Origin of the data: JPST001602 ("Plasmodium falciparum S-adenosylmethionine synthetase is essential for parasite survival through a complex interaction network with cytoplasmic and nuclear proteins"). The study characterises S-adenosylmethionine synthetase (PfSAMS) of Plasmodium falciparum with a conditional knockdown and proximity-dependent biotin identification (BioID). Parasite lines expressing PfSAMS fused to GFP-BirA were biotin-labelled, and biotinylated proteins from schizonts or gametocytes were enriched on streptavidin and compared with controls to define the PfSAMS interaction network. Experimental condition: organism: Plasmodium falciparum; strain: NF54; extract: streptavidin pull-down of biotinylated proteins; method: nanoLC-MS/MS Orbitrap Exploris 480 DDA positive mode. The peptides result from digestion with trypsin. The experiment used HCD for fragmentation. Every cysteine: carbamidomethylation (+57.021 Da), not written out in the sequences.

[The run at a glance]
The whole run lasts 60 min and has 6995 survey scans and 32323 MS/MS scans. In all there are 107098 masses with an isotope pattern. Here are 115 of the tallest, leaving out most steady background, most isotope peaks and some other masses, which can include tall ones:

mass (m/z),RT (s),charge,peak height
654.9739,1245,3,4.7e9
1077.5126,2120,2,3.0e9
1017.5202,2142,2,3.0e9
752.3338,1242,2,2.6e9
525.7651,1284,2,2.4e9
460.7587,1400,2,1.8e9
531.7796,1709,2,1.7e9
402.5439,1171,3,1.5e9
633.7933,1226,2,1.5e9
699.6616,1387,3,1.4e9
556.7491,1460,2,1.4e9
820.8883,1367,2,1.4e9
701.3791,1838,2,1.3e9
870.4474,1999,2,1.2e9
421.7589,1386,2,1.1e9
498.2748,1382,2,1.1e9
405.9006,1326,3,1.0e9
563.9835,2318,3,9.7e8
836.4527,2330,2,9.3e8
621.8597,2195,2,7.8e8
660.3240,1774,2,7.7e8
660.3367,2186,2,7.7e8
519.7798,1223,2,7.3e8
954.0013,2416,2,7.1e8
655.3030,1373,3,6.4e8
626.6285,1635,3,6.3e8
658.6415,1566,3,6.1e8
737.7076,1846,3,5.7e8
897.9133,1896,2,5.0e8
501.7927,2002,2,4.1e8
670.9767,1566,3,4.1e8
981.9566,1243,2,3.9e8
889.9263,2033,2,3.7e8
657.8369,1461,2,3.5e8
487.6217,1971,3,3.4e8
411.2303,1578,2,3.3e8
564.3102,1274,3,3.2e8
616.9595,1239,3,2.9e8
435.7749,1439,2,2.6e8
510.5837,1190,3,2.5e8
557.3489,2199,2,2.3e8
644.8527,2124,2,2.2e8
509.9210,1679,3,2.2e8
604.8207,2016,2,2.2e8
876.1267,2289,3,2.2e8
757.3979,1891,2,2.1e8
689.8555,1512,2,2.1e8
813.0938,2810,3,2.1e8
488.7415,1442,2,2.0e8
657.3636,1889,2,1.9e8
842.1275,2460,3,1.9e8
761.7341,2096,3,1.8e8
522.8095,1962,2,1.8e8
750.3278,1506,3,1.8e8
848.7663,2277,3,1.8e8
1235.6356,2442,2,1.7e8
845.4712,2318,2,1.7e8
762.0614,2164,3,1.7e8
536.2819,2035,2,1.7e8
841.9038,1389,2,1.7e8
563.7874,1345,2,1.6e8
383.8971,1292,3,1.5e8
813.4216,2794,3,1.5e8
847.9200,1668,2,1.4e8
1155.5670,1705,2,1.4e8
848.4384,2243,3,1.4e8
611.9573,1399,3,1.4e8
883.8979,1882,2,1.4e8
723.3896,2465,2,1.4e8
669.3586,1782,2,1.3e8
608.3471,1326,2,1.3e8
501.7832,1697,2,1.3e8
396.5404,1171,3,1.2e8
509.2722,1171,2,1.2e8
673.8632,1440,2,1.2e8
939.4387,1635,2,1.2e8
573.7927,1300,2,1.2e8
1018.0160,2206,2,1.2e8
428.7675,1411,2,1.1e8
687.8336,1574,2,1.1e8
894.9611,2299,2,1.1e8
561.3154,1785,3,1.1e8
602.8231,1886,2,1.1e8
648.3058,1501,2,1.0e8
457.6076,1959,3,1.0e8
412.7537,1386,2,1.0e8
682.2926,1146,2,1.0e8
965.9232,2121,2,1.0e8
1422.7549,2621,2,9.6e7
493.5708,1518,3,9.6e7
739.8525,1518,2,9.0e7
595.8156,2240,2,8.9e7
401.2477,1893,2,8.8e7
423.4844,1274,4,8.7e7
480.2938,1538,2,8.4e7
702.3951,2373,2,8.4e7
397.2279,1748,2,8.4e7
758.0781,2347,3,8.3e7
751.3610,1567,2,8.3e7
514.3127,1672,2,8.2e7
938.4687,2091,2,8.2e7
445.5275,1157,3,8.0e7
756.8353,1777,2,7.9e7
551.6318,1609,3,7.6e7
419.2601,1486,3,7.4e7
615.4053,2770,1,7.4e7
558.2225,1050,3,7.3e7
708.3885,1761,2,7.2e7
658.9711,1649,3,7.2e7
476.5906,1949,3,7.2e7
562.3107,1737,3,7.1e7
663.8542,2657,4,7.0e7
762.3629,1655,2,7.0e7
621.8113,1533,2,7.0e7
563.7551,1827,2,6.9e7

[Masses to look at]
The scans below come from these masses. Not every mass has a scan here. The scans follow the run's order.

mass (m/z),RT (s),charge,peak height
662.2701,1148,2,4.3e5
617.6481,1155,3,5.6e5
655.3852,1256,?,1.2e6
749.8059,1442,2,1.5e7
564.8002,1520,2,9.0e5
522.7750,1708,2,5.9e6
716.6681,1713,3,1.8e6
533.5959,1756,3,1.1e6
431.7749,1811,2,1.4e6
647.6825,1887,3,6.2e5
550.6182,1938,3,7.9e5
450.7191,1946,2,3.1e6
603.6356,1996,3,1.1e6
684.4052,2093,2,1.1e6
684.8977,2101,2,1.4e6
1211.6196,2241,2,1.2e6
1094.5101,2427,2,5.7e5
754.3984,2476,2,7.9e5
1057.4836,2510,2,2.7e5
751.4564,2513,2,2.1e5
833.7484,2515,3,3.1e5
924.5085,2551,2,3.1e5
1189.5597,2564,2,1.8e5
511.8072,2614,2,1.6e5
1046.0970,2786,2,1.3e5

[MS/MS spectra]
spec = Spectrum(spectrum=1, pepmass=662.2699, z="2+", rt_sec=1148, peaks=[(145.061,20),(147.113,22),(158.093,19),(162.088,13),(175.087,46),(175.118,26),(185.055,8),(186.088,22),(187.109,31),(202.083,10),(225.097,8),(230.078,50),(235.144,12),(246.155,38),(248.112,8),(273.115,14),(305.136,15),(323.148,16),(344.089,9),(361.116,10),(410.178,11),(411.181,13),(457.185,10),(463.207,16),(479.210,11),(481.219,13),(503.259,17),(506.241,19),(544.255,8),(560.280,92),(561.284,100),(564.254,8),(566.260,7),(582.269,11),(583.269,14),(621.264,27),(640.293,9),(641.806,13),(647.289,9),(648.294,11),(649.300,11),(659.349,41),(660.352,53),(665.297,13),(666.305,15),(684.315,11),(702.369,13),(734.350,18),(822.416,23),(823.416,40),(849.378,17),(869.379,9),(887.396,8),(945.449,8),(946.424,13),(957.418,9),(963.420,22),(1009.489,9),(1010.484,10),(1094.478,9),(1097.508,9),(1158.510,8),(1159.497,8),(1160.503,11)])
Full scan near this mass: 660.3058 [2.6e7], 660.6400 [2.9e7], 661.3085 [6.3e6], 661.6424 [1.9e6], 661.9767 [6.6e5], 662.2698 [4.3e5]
Candidate: DNMNDIDNNMK (99%)
What each peak is: y1 = 147.113; a2 = 202.083; b2 = 230.078; b3-NH3 = 344.089; b3 = 361.116; y4 = 506.241; y5 = 621.264; y6 = 734.350; y7 = 849.378; y8 = 963.420; y9 = 1094.478

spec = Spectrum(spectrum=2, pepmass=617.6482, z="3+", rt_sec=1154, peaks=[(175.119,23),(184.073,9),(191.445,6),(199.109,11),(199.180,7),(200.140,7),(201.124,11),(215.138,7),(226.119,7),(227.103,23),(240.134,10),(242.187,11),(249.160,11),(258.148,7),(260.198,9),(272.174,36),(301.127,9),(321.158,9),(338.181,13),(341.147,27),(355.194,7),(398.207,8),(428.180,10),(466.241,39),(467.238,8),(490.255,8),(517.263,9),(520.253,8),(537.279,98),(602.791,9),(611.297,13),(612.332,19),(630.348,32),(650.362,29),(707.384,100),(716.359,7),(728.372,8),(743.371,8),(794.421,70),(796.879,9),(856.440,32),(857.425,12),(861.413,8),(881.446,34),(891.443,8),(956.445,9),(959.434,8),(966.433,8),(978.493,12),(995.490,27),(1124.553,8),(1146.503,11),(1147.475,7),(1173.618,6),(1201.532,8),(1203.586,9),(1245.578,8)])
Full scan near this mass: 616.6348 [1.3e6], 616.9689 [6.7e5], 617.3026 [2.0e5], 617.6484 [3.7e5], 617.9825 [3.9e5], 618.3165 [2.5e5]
Candidate: IKGETTPENSSGLAQYR (99%)
What each peak is: y1 = 175.119; internal TP = 199.109; internal PE = 227.103; b2 = 242.187; y2-NH3 = 321.158; y2 = 338.181; internal PEN = 341.147; b7-H2O^2 = 355.194; internal PENS = 428.180; y3 = 466.241; y4-NH3 = 520.253; y4 = 537.279; y11-NH3^2 = 602.791; y11^2 = 611.297; b6-H2O = 612.332; b6 = 630.348; y5 = 650.362; y6 = 707.384; y7 = 794.421; b8 = 856.440; y8 = 881.446; y9 = 995.490; y11-H2O = 1203.586

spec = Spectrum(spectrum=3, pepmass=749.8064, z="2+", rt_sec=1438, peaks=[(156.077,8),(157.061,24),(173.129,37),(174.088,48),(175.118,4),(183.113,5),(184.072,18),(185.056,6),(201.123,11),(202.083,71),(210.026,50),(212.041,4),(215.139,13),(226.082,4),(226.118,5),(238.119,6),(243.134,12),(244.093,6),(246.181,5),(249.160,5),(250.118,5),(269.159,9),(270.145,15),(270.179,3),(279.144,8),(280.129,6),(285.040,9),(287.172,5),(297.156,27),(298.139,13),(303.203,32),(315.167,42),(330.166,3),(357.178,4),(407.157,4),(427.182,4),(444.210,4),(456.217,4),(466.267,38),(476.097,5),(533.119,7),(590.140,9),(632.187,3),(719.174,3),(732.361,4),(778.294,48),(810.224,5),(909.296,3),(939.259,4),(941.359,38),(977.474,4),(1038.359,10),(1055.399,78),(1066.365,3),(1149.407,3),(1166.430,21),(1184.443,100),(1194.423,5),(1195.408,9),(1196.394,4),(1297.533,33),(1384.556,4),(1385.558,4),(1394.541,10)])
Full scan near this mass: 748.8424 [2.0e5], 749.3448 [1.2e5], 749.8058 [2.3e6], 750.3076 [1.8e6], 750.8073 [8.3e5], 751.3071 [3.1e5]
Candidate: unknown

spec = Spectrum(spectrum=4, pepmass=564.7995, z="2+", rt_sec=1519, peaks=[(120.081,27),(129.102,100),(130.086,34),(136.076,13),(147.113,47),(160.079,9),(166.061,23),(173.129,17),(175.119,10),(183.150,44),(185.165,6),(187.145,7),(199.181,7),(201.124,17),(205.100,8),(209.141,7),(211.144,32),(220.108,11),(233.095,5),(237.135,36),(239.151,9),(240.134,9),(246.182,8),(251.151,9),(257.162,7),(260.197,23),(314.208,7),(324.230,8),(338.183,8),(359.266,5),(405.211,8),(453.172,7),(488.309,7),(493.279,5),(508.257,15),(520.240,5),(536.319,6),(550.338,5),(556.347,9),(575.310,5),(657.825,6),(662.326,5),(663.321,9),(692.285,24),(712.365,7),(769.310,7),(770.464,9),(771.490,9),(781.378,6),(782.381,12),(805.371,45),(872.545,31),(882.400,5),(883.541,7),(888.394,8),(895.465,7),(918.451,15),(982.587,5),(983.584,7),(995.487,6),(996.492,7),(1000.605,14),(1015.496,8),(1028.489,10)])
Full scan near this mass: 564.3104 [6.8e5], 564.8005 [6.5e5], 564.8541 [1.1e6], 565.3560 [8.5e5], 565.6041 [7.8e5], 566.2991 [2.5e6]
Candidate: IPIIGDDGNSK (99%)
What each peak is: y1-H2O = 129.102; y1-NH3 = 130.086; y1 = 147.113; a2 = 183.150; b2 = 211.144; b3 = 324.230; y4 = 405.211; y10^2 = 508.257; y5 = 520.240; y7 = 692.285; y8 = 805.371; b9 = 895.465; y9 = 918.451; y10 = 1015.496

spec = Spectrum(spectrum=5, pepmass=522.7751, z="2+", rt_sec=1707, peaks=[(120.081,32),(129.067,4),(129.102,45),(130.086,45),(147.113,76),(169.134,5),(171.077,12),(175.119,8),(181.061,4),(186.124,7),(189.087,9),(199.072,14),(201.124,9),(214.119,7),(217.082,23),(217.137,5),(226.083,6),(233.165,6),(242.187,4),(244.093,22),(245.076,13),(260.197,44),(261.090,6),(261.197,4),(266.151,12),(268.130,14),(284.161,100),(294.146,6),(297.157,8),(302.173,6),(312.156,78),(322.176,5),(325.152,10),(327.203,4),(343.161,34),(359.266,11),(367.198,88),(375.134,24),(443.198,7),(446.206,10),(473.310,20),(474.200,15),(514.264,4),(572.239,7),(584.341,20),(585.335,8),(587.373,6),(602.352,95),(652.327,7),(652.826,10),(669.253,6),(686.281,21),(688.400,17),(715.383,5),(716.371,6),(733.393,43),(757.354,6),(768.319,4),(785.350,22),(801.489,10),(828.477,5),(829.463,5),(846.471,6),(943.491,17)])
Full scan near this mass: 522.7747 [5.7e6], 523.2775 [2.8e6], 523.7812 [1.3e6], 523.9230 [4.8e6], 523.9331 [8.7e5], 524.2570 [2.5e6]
Candidate: TD(-18.01)LMENVIK (80%) or T(-18.01)DLMENVIK (10%)
What each peak is (first sequence): y1-H2O = 129.102; y1-NH3 = 130.086; y1 = 147.113; a2 = 171.077; b2-H2O = 181.061; internal NV-CO = 186.124; b2 = 199.072; internal NV = 214.119; internal EN-H2O = 226.083; y2-H2O = 242.187; internal EN = 244.093; y2 = 260.197; internal ME = 261.090; a3 = 284.161; b3-H2O = 294.146; b3 = 312.156; internal ENV-H2O = 325.152; internal NVI = 327.203; internal ENV = 343.161; y3 = 359.266; y6^2 = 367.198; internal MEN = 375.134; b4 = 443.198; y4 = 473.310; internal MENV = 474.200; precursor-NH3^2 = 514.264; b5 = 572.239; y5-H2O = 584.341; y5 = 602.352; b6-NH3 = 669.253; b6 = 686.281; y6-H2O = 715.383; y6-NH3 = 716.371; y6 = 733.393; a7 = 757.354; b7-NH3 = 768.319; b7 = 785.350; y7 = 846.471; y8 = 943.491

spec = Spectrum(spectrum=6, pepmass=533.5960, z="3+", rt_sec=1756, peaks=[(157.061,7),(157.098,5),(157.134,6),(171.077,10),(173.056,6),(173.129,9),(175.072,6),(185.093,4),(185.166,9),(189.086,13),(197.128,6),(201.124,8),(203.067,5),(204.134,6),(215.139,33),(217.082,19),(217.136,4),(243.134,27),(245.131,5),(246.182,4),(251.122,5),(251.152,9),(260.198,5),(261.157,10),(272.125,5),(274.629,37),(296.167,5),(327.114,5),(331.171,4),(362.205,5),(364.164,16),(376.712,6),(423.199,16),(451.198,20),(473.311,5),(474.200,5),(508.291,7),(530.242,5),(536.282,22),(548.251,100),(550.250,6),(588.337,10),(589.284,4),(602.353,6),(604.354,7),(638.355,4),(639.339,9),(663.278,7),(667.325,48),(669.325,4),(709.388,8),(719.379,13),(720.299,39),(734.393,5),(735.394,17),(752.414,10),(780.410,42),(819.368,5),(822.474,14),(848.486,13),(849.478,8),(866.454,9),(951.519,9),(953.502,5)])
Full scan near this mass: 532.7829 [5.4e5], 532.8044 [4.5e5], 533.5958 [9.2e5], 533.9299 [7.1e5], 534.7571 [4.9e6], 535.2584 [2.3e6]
Candidate: GDIHIMLVGDPSCGK (99%)
What each peak is: internal VG = 157.098; b2 = 173.056; internal PS = 185.093; y2 = 204.134; internal IM-CO = 217.136; internal IM = 245.131; internal IH = 251.152; internal VGD = 272.125; y5^2 = 274.629; y3 = 364.164; b4 = 423.199; y4 = 451.198; a5 = 508.291; y5-H2O = 530.242; b5 = 536.282; y5 = 548.251; y6 = 663.278; b6 = 667.325; y7 = 720.299; a7 = 752.414; b7 = 780.410; y8 = 819.368
Likely interfering peptide: IELAYLTNK/2 at m/z 532.80, with b2 = 243.134; y2 = 261.157; y3 = 362.205; y5 = 638.355; y6 = 709.388; y7 = 822.474; y8 = 951.519

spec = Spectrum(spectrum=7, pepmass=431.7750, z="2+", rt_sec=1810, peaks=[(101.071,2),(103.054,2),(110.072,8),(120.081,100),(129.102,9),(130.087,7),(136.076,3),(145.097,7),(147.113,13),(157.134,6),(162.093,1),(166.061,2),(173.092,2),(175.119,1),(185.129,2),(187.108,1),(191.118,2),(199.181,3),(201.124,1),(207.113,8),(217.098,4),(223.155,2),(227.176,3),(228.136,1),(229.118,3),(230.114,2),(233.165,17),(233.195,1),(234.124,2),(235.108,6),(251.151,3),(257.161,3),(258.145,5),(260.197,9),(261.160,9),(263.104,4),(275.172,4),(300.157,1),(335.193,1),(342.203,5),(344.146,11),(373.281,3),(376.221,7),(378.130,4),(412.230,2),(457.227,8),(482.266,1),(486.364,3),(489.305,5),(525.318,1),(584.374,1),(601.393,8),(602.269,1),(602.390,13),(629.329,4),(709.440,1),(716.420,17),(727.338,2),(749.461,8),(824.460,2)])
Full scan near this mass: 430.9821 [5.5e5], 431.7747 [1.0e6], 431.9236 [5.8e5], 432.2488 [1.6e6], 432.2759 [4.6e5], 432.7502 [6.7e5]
Candidate: IFLLTQK (99%)
What each peak is: immonium Q = 101.071; immonium F = 120.081; y1-H2O = 129.102; y1-NH3 = 130.087; y1 = 147.113; internal LL-CO = 199.181; internal LL = 227.176; internal TQ = 230.114; a2 = 233.165; y2-H2O = 257.161; y2-NH3 = 258.145; b2 = 261.160; y2 = 275.172; y3 = 376.221; y4 = 489.305; y5-H2O = 584.374; y5 = 602.390; y6 = 749.461
Likely interfering peptide: FDDLLIK/2 at m/z 432.25, with y2 = 260.197; b2 = 263.104; y3 = 373.281; b3 = 378.130; y4 = 486.364; y5 = 601.393; y6 = 716.420

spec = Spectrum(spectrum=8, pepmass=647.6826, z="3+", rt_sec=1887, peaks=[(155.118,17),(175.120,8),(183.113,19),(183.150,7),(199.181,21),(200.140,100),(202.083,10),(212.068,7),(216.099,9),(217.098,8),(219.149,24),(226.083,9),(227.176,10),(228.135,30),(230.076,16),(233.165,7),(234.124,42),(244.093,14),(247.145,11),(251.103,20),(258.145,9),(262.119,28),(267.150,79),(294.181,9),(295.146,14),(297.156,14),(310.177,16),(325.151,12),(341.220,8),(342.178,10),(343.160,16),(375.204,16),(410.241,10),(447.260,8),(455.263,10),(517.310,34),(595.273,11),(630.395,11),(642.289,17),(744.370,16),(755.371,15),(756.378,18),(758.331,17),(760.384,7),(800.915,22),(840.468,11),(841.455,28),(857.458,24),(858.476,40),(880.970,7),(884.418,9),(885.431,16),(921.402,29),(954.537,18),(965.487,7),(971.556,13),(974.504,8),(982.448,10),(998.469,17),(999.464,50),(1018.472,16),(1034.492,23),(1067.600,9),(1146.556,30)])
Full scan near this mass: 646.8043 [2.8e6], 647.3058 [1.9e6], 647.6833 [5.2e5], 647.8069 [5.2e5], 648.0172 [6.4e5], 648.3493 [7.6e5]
Candidate: NIIINNIKEELQNEEK (90%)
What each peak is: a2 = 200.140; b2 = 228.135; y2-H2O = 258.145; b3 = 341.220; internal INN = 342.178; internal IINN = 455.263; y12^2 = 744.370; y6 = 760.384; y13^2 = 800.915; y14^2 = 857.458; y8 = 1018.472; y9 = 1146.556

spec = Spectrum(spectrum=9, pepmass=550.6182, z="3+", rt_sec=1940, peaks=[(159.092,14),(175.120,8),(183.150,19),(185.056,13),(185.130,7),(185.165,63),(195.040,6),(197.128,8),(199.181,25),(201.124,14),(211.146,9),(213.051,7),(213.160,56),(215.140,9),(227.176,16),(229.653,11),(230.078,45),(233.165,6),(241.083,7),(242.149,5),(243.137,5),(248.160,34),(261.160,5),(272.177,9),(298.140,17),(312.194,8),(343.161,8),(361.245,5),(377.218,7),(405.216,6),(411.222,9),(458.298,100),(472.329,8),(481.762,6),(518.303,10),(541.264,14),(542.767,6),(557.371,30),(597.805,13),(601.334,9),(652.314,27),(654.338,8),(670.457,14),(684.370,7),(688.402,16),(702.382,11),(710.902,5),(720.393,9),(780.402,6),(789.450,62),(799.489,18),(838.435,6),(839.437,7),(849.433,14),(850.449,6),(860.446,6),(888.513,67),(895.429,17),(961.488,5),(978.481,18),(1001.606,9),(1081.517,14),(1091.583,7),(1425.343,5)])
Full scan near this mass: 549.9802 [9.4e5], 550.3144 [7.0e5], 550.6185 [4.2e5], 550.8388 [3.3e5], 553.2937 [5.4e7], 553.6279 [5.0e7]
Candidate: DNLLIWDKPMYNK (99%)
What each peak is: immonium W = 159.092; b2-NH3 = 213.051; b2 = 230.078; y2 = 261.160; b3 = 343.161; y8^2 = 541.264; y9^2 = 597.805; y5 = 652.314; y10^2 = 654.338; y11-NH3^2 = 702.382; y6 = 780.402; y7 = 895.429; y8 = 1081.517
Likely interfering peptide: KFELTTEEIVPITK/3 at m/z 549.98, with y2 = 248.160; y3 = 361.245; b3 = 405.216; y4 = 458.298; b6 = 720.393; y7 = 799.489; b7 = 849.433; b8 = 978.481

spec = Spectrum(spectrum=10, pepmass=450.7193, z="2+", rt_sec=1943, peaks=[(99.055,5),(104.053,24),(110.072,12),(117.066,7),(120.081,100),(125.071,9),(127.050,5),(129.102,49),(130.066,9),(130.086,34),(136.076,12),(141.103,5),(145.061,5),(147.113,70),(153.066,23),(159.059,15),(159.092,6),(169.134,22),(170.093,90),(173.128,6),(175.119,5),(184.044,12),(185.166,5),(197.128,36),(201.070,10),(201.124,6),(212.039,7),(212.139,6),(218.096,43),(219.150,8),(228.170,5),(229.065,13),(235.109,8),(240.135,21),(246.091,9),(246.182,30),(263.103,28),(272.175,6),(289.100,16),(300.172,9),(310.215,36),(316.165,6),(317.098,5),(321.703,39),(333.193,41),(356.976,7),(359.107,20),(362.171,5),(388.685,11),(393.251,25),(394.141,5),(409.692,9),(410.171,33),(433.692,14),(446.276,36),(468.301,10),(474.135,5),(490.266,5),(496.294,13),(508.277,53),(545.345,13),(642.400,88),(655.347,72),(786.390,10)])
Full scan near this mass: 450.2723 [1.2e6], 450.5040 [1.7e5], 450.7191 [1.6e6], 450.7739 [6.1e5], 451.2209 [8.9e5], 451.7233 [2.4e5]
Candidate: NMFDFVK (99%)
What each peak is: immonium M = 104.053; immonium F = 120.081; y1-H2O = 129.102; y1-NH3 = 130.086; y1 = 147.113; a2 = 218.096; y2-H2O = 228.170; b2-NH3 = 229.065; b2 = 246.091; y2 = 246.182; internal DFV = 362.171; y3 = 393.251; internal MFD = 394.141; internal FDF = 410.171; y4-H2O = 490.266; y4 = 508.277; y5 = 655.347; y6 = 786.390

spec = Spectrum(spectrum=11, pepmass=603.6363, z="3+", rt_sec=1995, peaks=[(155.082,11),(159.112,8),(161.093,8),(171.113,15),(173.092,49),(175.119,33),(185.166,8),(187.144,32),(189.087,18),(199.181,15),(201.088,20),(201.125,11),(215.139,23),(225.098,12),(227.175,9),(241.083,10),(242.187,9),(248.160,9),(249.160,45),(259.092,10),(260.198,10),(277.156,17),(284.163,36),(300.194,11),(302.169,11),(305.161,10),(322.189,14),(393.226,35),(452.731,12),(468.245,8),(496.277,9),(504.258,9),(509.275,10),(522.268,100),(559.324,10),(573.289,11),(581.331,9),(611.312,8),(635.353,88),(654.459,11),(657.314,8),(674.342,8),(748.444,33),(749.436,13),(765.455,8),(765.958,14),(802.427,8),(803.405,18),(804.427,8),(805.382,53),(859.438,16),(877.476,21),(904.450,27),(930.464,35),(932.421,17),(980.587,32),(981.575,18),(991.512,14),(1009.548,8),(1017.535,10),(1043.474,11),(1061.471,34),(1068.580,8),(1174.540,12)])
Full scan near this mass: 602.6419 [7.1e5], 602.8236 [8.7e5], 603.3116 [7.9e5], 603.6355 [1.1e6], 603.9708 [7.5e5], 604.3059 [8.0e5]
Candidate: LKDTDTEEELIEAFR (99%)
What each peak is: y1 = 175.119; b2 = 242.187; y2-NH3 = 305.161; y2 = 322.189; y3 = 393.226; y4-H2O = 504.258; y4 = 522.268; b5 = 573.289; y5 = 635.353; b6-NH3 = 657.314; b6 = 674.342; y6 = 748.444; y7 = 877.476; b8 = 932.421; b9 = 1061.471; b10 = 1174.540

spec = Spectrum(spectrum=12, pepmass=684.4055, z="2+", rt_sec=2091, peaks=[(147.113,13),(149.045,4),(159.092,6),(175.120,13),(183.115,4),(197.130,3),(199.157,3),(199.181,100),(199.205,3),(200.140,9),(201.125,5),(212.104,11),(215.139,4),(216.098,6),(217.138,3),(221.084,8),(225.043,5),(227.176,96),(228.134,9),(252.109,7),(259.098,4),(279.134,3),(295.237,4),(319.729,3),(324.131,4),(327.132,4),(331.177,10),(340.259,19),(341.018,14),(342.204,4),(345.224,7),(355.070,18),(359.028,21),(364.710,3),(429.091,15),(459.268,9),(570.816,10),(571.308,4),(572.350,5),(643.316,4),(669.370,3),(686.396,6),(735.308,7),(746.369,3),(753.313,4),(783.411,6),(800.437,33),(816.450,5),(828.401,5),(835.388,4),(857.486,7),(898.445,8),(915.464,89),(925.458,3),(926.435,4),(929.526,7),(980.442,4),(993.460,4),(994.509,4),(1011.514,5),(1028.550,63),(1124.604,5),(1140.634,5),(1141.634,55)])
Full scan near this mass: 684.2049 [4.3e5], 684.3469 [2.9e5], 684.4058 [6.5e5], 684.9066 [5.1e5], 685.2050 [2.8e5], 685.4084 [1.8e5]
Candidate: LLLIDNNLNGIR (99%)
What each peak is: y1 = 175.120; a2 = 199.181; internal NL-CO = 200.140; b2 = 227.176; internal NL = 228.134; b3 = 340.259; internal LID = 342.204; y3 = 345.224; y4 = 459.268; y5 = 572.350; y6-NH3 = 669.370; y6 = 686.396; y7-NH3 = 783.411; y7 = 800.437; y8-NH3 = 898.445; y8 = 915.464; y9-NH3 = 1011.514; y9 = 1028.550; y10-NH3 = 1124.604; y10 = 1141.634

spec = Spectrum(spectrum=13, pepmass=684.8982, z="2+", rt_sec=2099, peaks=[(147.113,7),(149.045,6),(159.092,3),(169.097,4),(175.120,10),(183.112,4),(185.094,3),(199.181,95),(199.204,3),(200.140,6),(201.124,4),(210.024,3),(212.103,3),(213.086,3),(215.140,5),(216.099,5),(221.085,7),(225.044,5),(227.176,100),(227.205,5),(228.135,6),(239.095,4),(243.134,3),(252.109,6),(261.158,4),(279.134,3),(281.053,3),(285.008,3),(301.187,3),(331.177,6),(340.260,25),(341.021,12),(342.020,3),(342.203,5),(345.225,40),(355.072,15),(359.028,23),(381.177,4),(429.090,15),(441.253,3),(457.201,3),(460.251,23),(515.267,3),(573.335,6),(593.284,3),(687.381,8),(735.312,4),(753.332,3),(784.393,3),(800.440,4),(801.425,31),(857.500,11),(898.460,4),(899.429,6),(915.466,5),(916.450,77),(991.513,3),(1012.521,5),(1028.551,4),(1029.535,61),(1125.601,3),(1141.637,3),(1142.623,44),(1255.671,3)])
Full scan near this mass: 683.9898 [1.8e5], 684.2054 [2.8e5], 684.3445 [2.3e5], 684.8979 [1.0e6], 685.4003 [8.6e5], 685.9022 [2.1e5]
Compared with scan 12, this peptide measures about 0.99 Da heavier. Shared peaks include scan 12's b2, b3, y1 and y3. Moved by the same mass: scan 12's y4 to 460.251, y5 to 573.335, y6 to 687.381, y7 to 801.425, y8 to 916.450.
Candidate: LLLIDNNLN(+0.98)GIR (99%)
What each peak is: y1 = 175.120; a2 = 199.181; internal NL-CO = 200.140; b2 = 227.176; internal NL = 228.135; b3 = 340.260; internal LID = 342.203; y3 = 345.225; y4 = 460.251; y9^2 = 515.267; y5 = 573.335; y6 = 687.381; y7-NH3 = 784.393; y7 = 801.425; y8-NH3 = 899.429; y8 = 916.450; y9 = 1029.535; y10-NH3 = 1125.601; y10 = 1142.623

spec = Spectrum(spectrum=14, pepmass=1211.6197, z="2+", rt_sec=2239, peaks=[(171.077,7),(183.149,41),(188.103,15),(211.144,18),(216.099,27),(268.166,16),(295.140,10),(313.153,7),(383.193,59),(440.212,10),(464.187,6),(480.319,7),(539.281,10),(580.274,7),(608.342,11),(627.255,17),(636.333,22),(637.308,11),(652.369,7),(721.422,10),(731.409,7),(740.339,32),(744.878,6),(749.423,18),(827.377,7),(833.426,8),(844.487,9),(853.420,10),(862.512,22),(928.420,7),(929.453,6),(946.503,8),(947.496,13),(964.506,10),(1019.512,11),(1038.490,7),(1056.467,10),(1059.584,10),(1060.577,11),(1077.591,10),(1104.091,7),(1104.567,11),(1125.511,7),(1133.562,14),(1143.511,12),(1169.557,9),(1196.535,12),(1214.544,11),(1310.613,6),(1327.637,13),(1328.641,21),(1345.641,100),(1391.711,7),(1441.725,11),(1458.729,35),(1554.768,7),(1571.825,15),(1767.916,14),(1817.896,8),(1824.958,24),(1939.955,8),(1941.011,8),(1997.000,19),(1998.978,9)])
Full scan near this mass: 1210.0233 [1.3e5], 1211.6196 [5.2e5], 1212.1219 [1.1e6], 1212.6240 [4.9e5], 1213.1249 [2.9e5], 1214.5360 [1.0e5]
Candidate: FFDILQVTLETLYFYIYFS (60%) or something else (40%)
What each peak is: b2 = 295.140; internal YIY = 440.212; a5 = 608.342; b5 = 636.333; b8-H2O = 946.503; b8-NH3 = 947.496; b8 = 964.506; b9-H2O = 1059.584; b9-NH3 = 1060.577; b9 = 1077.591; y10-H2O = 1327.637; y10 = 1345.641; y11 = 1458.729

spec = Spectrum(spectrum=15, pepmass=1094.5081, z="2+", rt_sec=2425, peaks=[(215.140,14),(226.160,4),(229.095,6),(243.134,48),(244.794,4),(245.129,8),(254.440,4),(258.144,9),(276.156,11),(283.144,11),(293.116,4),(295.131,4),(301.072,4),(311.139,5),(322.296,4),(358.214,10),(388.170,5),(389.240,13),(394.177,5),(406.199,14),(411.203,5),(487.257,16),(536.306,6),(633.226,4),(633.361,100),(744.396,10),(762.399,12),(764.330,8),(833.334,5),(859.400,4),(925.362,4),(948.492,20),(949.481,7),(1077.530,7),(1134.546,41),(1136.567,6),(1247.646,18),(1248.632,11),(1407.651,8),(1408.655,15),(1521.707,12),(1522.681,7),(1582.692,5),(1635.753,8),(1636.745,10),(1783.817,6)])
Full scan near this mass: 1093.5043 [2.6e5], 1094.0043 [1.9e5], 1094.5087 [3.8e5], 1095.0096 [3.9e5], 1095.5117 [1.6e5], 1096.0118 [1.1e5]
Candidate: LEYFNNCIGEWEPFLEK (99%)
What each peak is: a2 = 215.140; internal NN = 229.095; b2 = 243.134; internal PF = 245.129; y2-H2O = 258.144; y2 = 276.156; internal YF-CO = 283.144; internal EY = 293.116; internal YF = 311.139; internal PFL = 358.214; y3 = 389.240; b3 = 406.199; internal EPFL = 487.257; y4 = 536.306; y5 = 633.361; y6-H2O = 744.396; y6 = 762.399; b6-NH3 = 764.330; y7 = 948.492; y8 = 1077.530; y9 = 1134.546; y10 = 1247.646; y11 = 1407.651; y12 = 1521.707; y13 = 1635.753; y13 13C = 1636.745

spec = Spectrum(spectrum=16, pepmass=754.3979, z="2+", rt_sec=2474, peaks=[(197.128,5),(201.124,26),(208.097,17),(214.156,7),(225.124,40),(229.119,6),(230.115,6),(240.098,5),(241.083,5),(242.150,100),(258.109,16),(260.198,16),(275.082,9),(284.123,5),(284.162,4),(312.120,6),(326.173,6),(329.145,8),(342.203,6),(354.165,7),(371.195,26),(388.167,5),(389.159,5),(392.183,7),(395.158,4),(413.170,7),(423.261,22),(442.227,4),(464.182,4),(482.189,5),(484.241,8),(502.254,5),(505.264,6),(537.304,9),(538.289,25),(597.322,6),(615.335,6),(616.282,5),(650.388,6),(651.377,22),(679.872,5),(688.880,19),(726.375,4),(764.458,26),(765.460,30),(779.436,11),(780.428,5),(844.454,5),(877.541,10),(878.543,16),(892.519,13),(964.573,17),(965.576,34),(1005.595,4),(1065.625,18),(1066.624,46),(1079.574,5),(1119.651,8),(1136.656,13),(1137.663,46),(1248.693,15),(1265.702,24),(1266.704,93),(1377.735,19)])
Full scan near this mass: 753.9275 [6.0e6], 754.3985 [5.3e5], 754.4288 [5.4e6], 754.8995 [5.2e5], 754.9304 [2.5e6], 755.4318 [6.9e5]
Candidate: DICNLLEIYNLK (90%)
What each peak is: a2 = 201.124; b2 = 229.119; y2 = 260.198; y4 = 537.304; b5 = 616.282; y5 = 650.388; y6 = 779.436; y7 = 892.519; y8 = 1005.595; y9 = 1119.651
Likely interfering peptide: LQEATSILLDYLK/2 at m/z 753.93, with b2 = 242.150; b3 = 371.195; y3 = 423.261; y4 = 538.289; y5 = 651.377; y6 = 764.458; y7 = 877.541; y8 = 964.573; y9 = 1065.625; y10 = 1136.656; y11 = 1265.702

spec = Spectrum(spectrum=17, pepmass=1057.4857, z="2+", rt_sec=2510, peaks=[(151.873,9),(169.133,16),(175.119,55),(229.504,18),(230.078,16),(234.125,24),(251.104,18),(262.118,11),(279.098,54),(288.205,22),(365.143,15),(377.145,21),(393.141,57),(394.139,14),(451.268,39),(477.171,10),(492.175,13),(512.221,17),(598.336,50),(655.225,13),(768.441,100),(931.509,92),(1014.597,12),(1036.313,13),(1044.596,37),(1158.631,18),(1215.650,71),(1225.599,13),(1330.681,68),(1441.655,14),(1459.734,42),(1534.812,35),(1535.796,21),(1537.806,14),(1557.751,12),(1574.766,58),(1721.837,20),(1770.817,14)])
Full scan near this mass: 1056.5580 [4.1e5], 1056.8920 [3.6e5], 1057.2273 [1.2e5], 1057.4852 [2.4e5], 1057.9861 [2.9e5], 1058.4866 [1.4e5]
Candidate: YDNFDEDGNLYGLFYIR (99%)
What each peak is: y1 = 175.119; internal DN = 230.078; internal NF-CO = 234.125; a2 = 251.104; internal NF = 262.118; b2 = 279.098; y2 = 288.205; a3 = 365.143; internal DNF = 377.145; b3 = 393.141; y3 = 451.268; internal DNFD = 492.175; y4 = 598.336; b5 = 655.225; y6 = 768.441; y7 = 931.509; y8 = 1044.596; y9 = 1158.631; y10 = 1215.650; y11 = 1330.681; y12 = 1459.734; y13-NH3 = 1557.751; y13 = 1574.766; y14 = 1721.837

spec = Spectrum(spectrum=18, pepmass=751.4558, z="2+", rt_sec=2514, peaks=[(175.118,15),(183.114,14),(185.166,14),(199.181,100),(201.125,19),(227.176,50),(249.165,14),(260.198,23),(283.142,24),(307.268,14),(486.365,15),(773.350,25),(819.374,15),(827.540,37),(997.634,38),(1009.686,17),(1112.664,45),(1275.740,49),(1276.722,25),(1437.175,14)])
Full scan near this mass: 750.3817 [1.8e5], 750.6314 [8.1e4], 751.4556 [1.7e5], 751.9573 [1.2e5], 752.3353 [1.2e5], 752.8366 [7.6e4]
Candidate: LLYDGINNLIILK (99%)
What each peak is: a2 = 199.181; b2 = 227.176; y2 = 260.198; y4 = 486.365; y7 = 827.540; y9 = 997.634; y10 = 1112.664; y11 = 1275.740

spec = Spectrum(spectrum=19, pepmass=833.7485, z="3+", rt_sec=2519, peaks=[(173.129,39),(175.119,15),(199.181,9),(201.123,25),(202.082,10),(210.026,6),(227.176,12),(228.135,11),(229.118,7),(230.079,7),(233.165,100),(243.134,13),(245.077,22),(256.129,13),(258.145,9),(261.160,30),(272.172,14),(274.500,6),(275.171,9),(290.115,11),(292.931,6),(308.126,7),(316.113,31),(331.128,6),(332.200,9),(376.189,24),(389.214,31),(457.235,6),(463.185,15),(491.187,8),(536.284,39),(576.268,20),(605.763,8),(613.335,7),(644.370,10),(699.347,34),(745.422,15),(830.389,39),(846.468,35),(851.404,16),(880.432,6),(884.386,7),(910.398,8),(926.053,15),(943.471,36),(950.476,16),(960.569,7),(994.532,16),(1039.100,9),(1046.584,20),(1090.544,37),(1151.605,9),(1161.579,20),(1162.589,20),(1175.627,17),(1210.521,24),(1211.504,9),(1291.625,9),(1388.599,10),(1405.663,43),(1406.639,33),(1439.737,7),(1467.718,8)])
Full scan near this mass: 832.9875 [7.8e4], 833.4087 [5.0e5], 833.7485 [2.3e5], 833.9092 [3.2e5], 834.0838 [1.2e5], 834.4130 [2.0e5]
Candidate: NSELDDHVWNIESITTNILER via the M+1 peak (90%)
What each peak is: y1 = 175.119; b2 = 202.082; b3 = 331.128; b10^2 = 605.763; y5 = 644.370; y6 = 745.422; y7 = 846.468; b8 = 910.398; y9 = 1046.584; y10 = 1175.627; b10 = 1210.521

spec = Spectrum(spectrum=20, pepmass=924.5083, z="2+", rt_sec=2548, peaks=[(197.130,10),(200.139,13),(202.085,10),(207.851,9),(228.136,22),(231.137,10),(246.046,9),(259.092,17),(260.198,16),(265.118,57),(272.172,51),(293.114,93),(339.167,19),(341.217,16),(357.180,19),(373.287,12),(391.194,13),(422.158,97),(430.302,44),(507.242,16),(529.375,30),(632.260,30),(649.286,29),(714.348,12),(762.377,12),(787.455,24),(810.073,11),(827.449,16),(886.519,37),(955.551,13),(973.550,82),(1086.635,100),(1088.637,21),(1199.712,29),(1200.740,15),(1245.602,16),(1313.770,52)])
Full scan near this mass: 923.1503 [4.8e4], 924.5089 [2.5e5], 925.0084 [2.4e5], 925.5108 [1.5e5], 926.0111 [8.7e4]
Candidate: YEEINILSVEEVGLLK (99%)
What each peak is: internal IN-CO = 200.139; internal IN = 228.136; internal EE = 259.092; y2 = 260.198; a2 = 265.118; b2 = 293.114; internal EIN-H2O = 339.167; internal INI = 341.217; internal EIN = 357.180; y3 = 373.287; b3 = 422.158; y4 = 430.302; y5 = 529.375; b5-NH3 = 632.260; b5 = 649.286; b6 = 762.377; y7 = 787.455; y8 = 886.519; y9-H2O = 955.551; y9 = 973.550; y10 = 1086.635; y11 = 1199.712; y12 = 1313.770

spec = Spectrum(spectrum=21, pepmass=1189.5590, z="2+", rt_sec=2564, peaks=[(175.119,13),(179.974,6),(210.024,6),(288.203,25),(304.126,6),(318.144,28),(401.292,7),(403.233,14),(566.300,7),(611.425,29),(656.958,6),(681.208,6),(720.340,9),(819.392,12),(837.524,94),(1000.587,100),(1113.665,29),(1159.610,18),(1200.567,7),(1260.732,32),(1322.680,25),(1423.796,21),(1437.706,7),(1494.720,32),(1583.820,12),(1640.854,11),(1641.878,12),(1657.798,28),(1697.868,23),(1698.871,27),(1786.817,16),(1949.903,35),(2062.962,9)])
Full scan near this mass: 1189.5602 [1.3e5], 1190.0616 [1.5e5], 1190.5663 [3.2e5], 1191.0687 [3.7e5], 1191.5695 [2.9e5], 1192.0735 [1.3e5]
Candidate: SSFDDEGGCYFIYPEPLILR (99%)
What each peak is: y1 = 175.119; y2 = 288.203; b3-H2O = 304.126; y3 = 401.292; y5 = 611.425; y7 = 837.524; y8 = 1000.587; y9 = 1113.665; y10 = 1260.732; y11 = 1423.796; y12 = 1583.820; y13 = 1640.854; y14 = 1697.868; y14 13C = 1698.871

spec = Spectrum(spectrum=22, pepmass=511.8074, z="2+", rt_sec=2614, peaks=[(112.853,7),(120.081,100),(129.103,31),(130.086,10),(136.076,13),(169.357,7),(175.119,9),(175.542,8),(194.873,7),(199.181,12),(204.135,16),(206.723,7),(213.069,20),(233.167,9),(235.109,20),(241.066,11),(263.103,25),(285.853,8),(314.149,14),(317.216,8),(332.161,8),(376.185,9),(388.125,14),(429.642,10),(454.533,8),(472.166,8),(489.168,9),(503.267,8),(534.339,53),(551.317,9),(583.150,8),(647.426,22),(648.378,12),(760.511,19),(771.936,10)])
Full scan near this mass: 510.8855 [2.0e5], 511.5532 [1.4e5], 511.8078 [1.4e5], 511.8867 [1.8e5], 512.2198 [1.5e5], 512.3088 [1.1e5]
Candidate: FDLIFLVR (98%)
What each peak is: immonium F = 120.081; y1 = 175.119; a2 = 235.109; b2 = 263.103; b3 = 376.185; y4 = 534.339; y5 = 647.426; y6 = 760.511

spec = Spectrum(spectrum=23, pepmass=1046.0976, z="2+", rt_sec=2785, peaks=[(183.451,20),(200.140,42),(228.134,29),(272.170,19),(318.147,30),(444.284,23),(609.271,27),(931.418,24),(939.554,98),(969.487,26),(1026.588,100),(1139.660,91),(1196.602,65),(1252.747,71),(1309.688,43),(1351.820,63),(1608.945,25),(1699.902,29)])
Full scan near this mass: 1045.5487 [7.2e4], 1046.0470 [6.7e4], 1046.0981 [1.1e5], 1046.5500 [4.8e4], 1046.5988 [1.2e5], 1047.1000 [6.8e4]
Candidate: ATYFGSIVLLSPAVIDSPLK (90%)
What each peak is: b3-H2O = 318.147; y4 = 444.284; b6-H2O = 609.271; y9 = 939.554; y10 = 1026.588; y11 = 1139.660; y12 = 1252.747; y13 = 1351.820; y16 = 1608.945

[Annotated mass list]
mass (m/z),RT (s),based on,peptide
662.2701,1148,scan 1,DNMNDIDNNMK
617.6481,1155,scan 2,IKGETTPENSSGLAQYR
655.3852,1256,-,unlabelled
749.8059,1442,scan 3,unlabelled
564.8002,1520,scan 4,IPIIGDDGNSK
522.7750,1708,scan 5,TD(-18.01)LMENVIK (site uncertain)
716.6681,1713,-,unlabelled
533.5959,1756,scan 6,GDIHIMLVGDPSCGK
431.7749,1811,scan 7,IFLLTQK
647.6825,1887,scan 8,NIIINNIKEELQNEEK
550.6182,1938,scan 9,DNLLIWDKPMYNK
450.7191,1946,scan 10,NMFDFVK
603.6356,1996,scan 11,LKDTDTEEELIEAFR
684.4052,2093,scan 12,LLLIDNNLNGIR
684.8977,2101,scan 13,LLLIDNNLN(+0.98)GIR
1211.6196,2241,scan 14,FFDILQVTLETLYFYIYFS (uncertain)
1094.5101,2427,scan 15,LEYFNNCIGEWEPFLEK
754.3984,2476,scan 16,DICNLLEIYNLK
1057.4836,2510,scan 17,YDNFDEDGNLYGLFYIR
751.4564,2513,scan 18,LLYDGINNLIILK
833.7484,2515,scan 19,NSELDDHVWNIESITTNILER via the M+1 peak
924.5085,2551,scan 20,YEEINILSVEEVGLLK
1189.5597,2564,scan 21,SSFDDEGGCYFIYPEPLILR
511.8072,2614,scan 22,FDLIFLVR
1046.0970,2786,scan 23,ATYFGSIVLLSPAVIDSPLK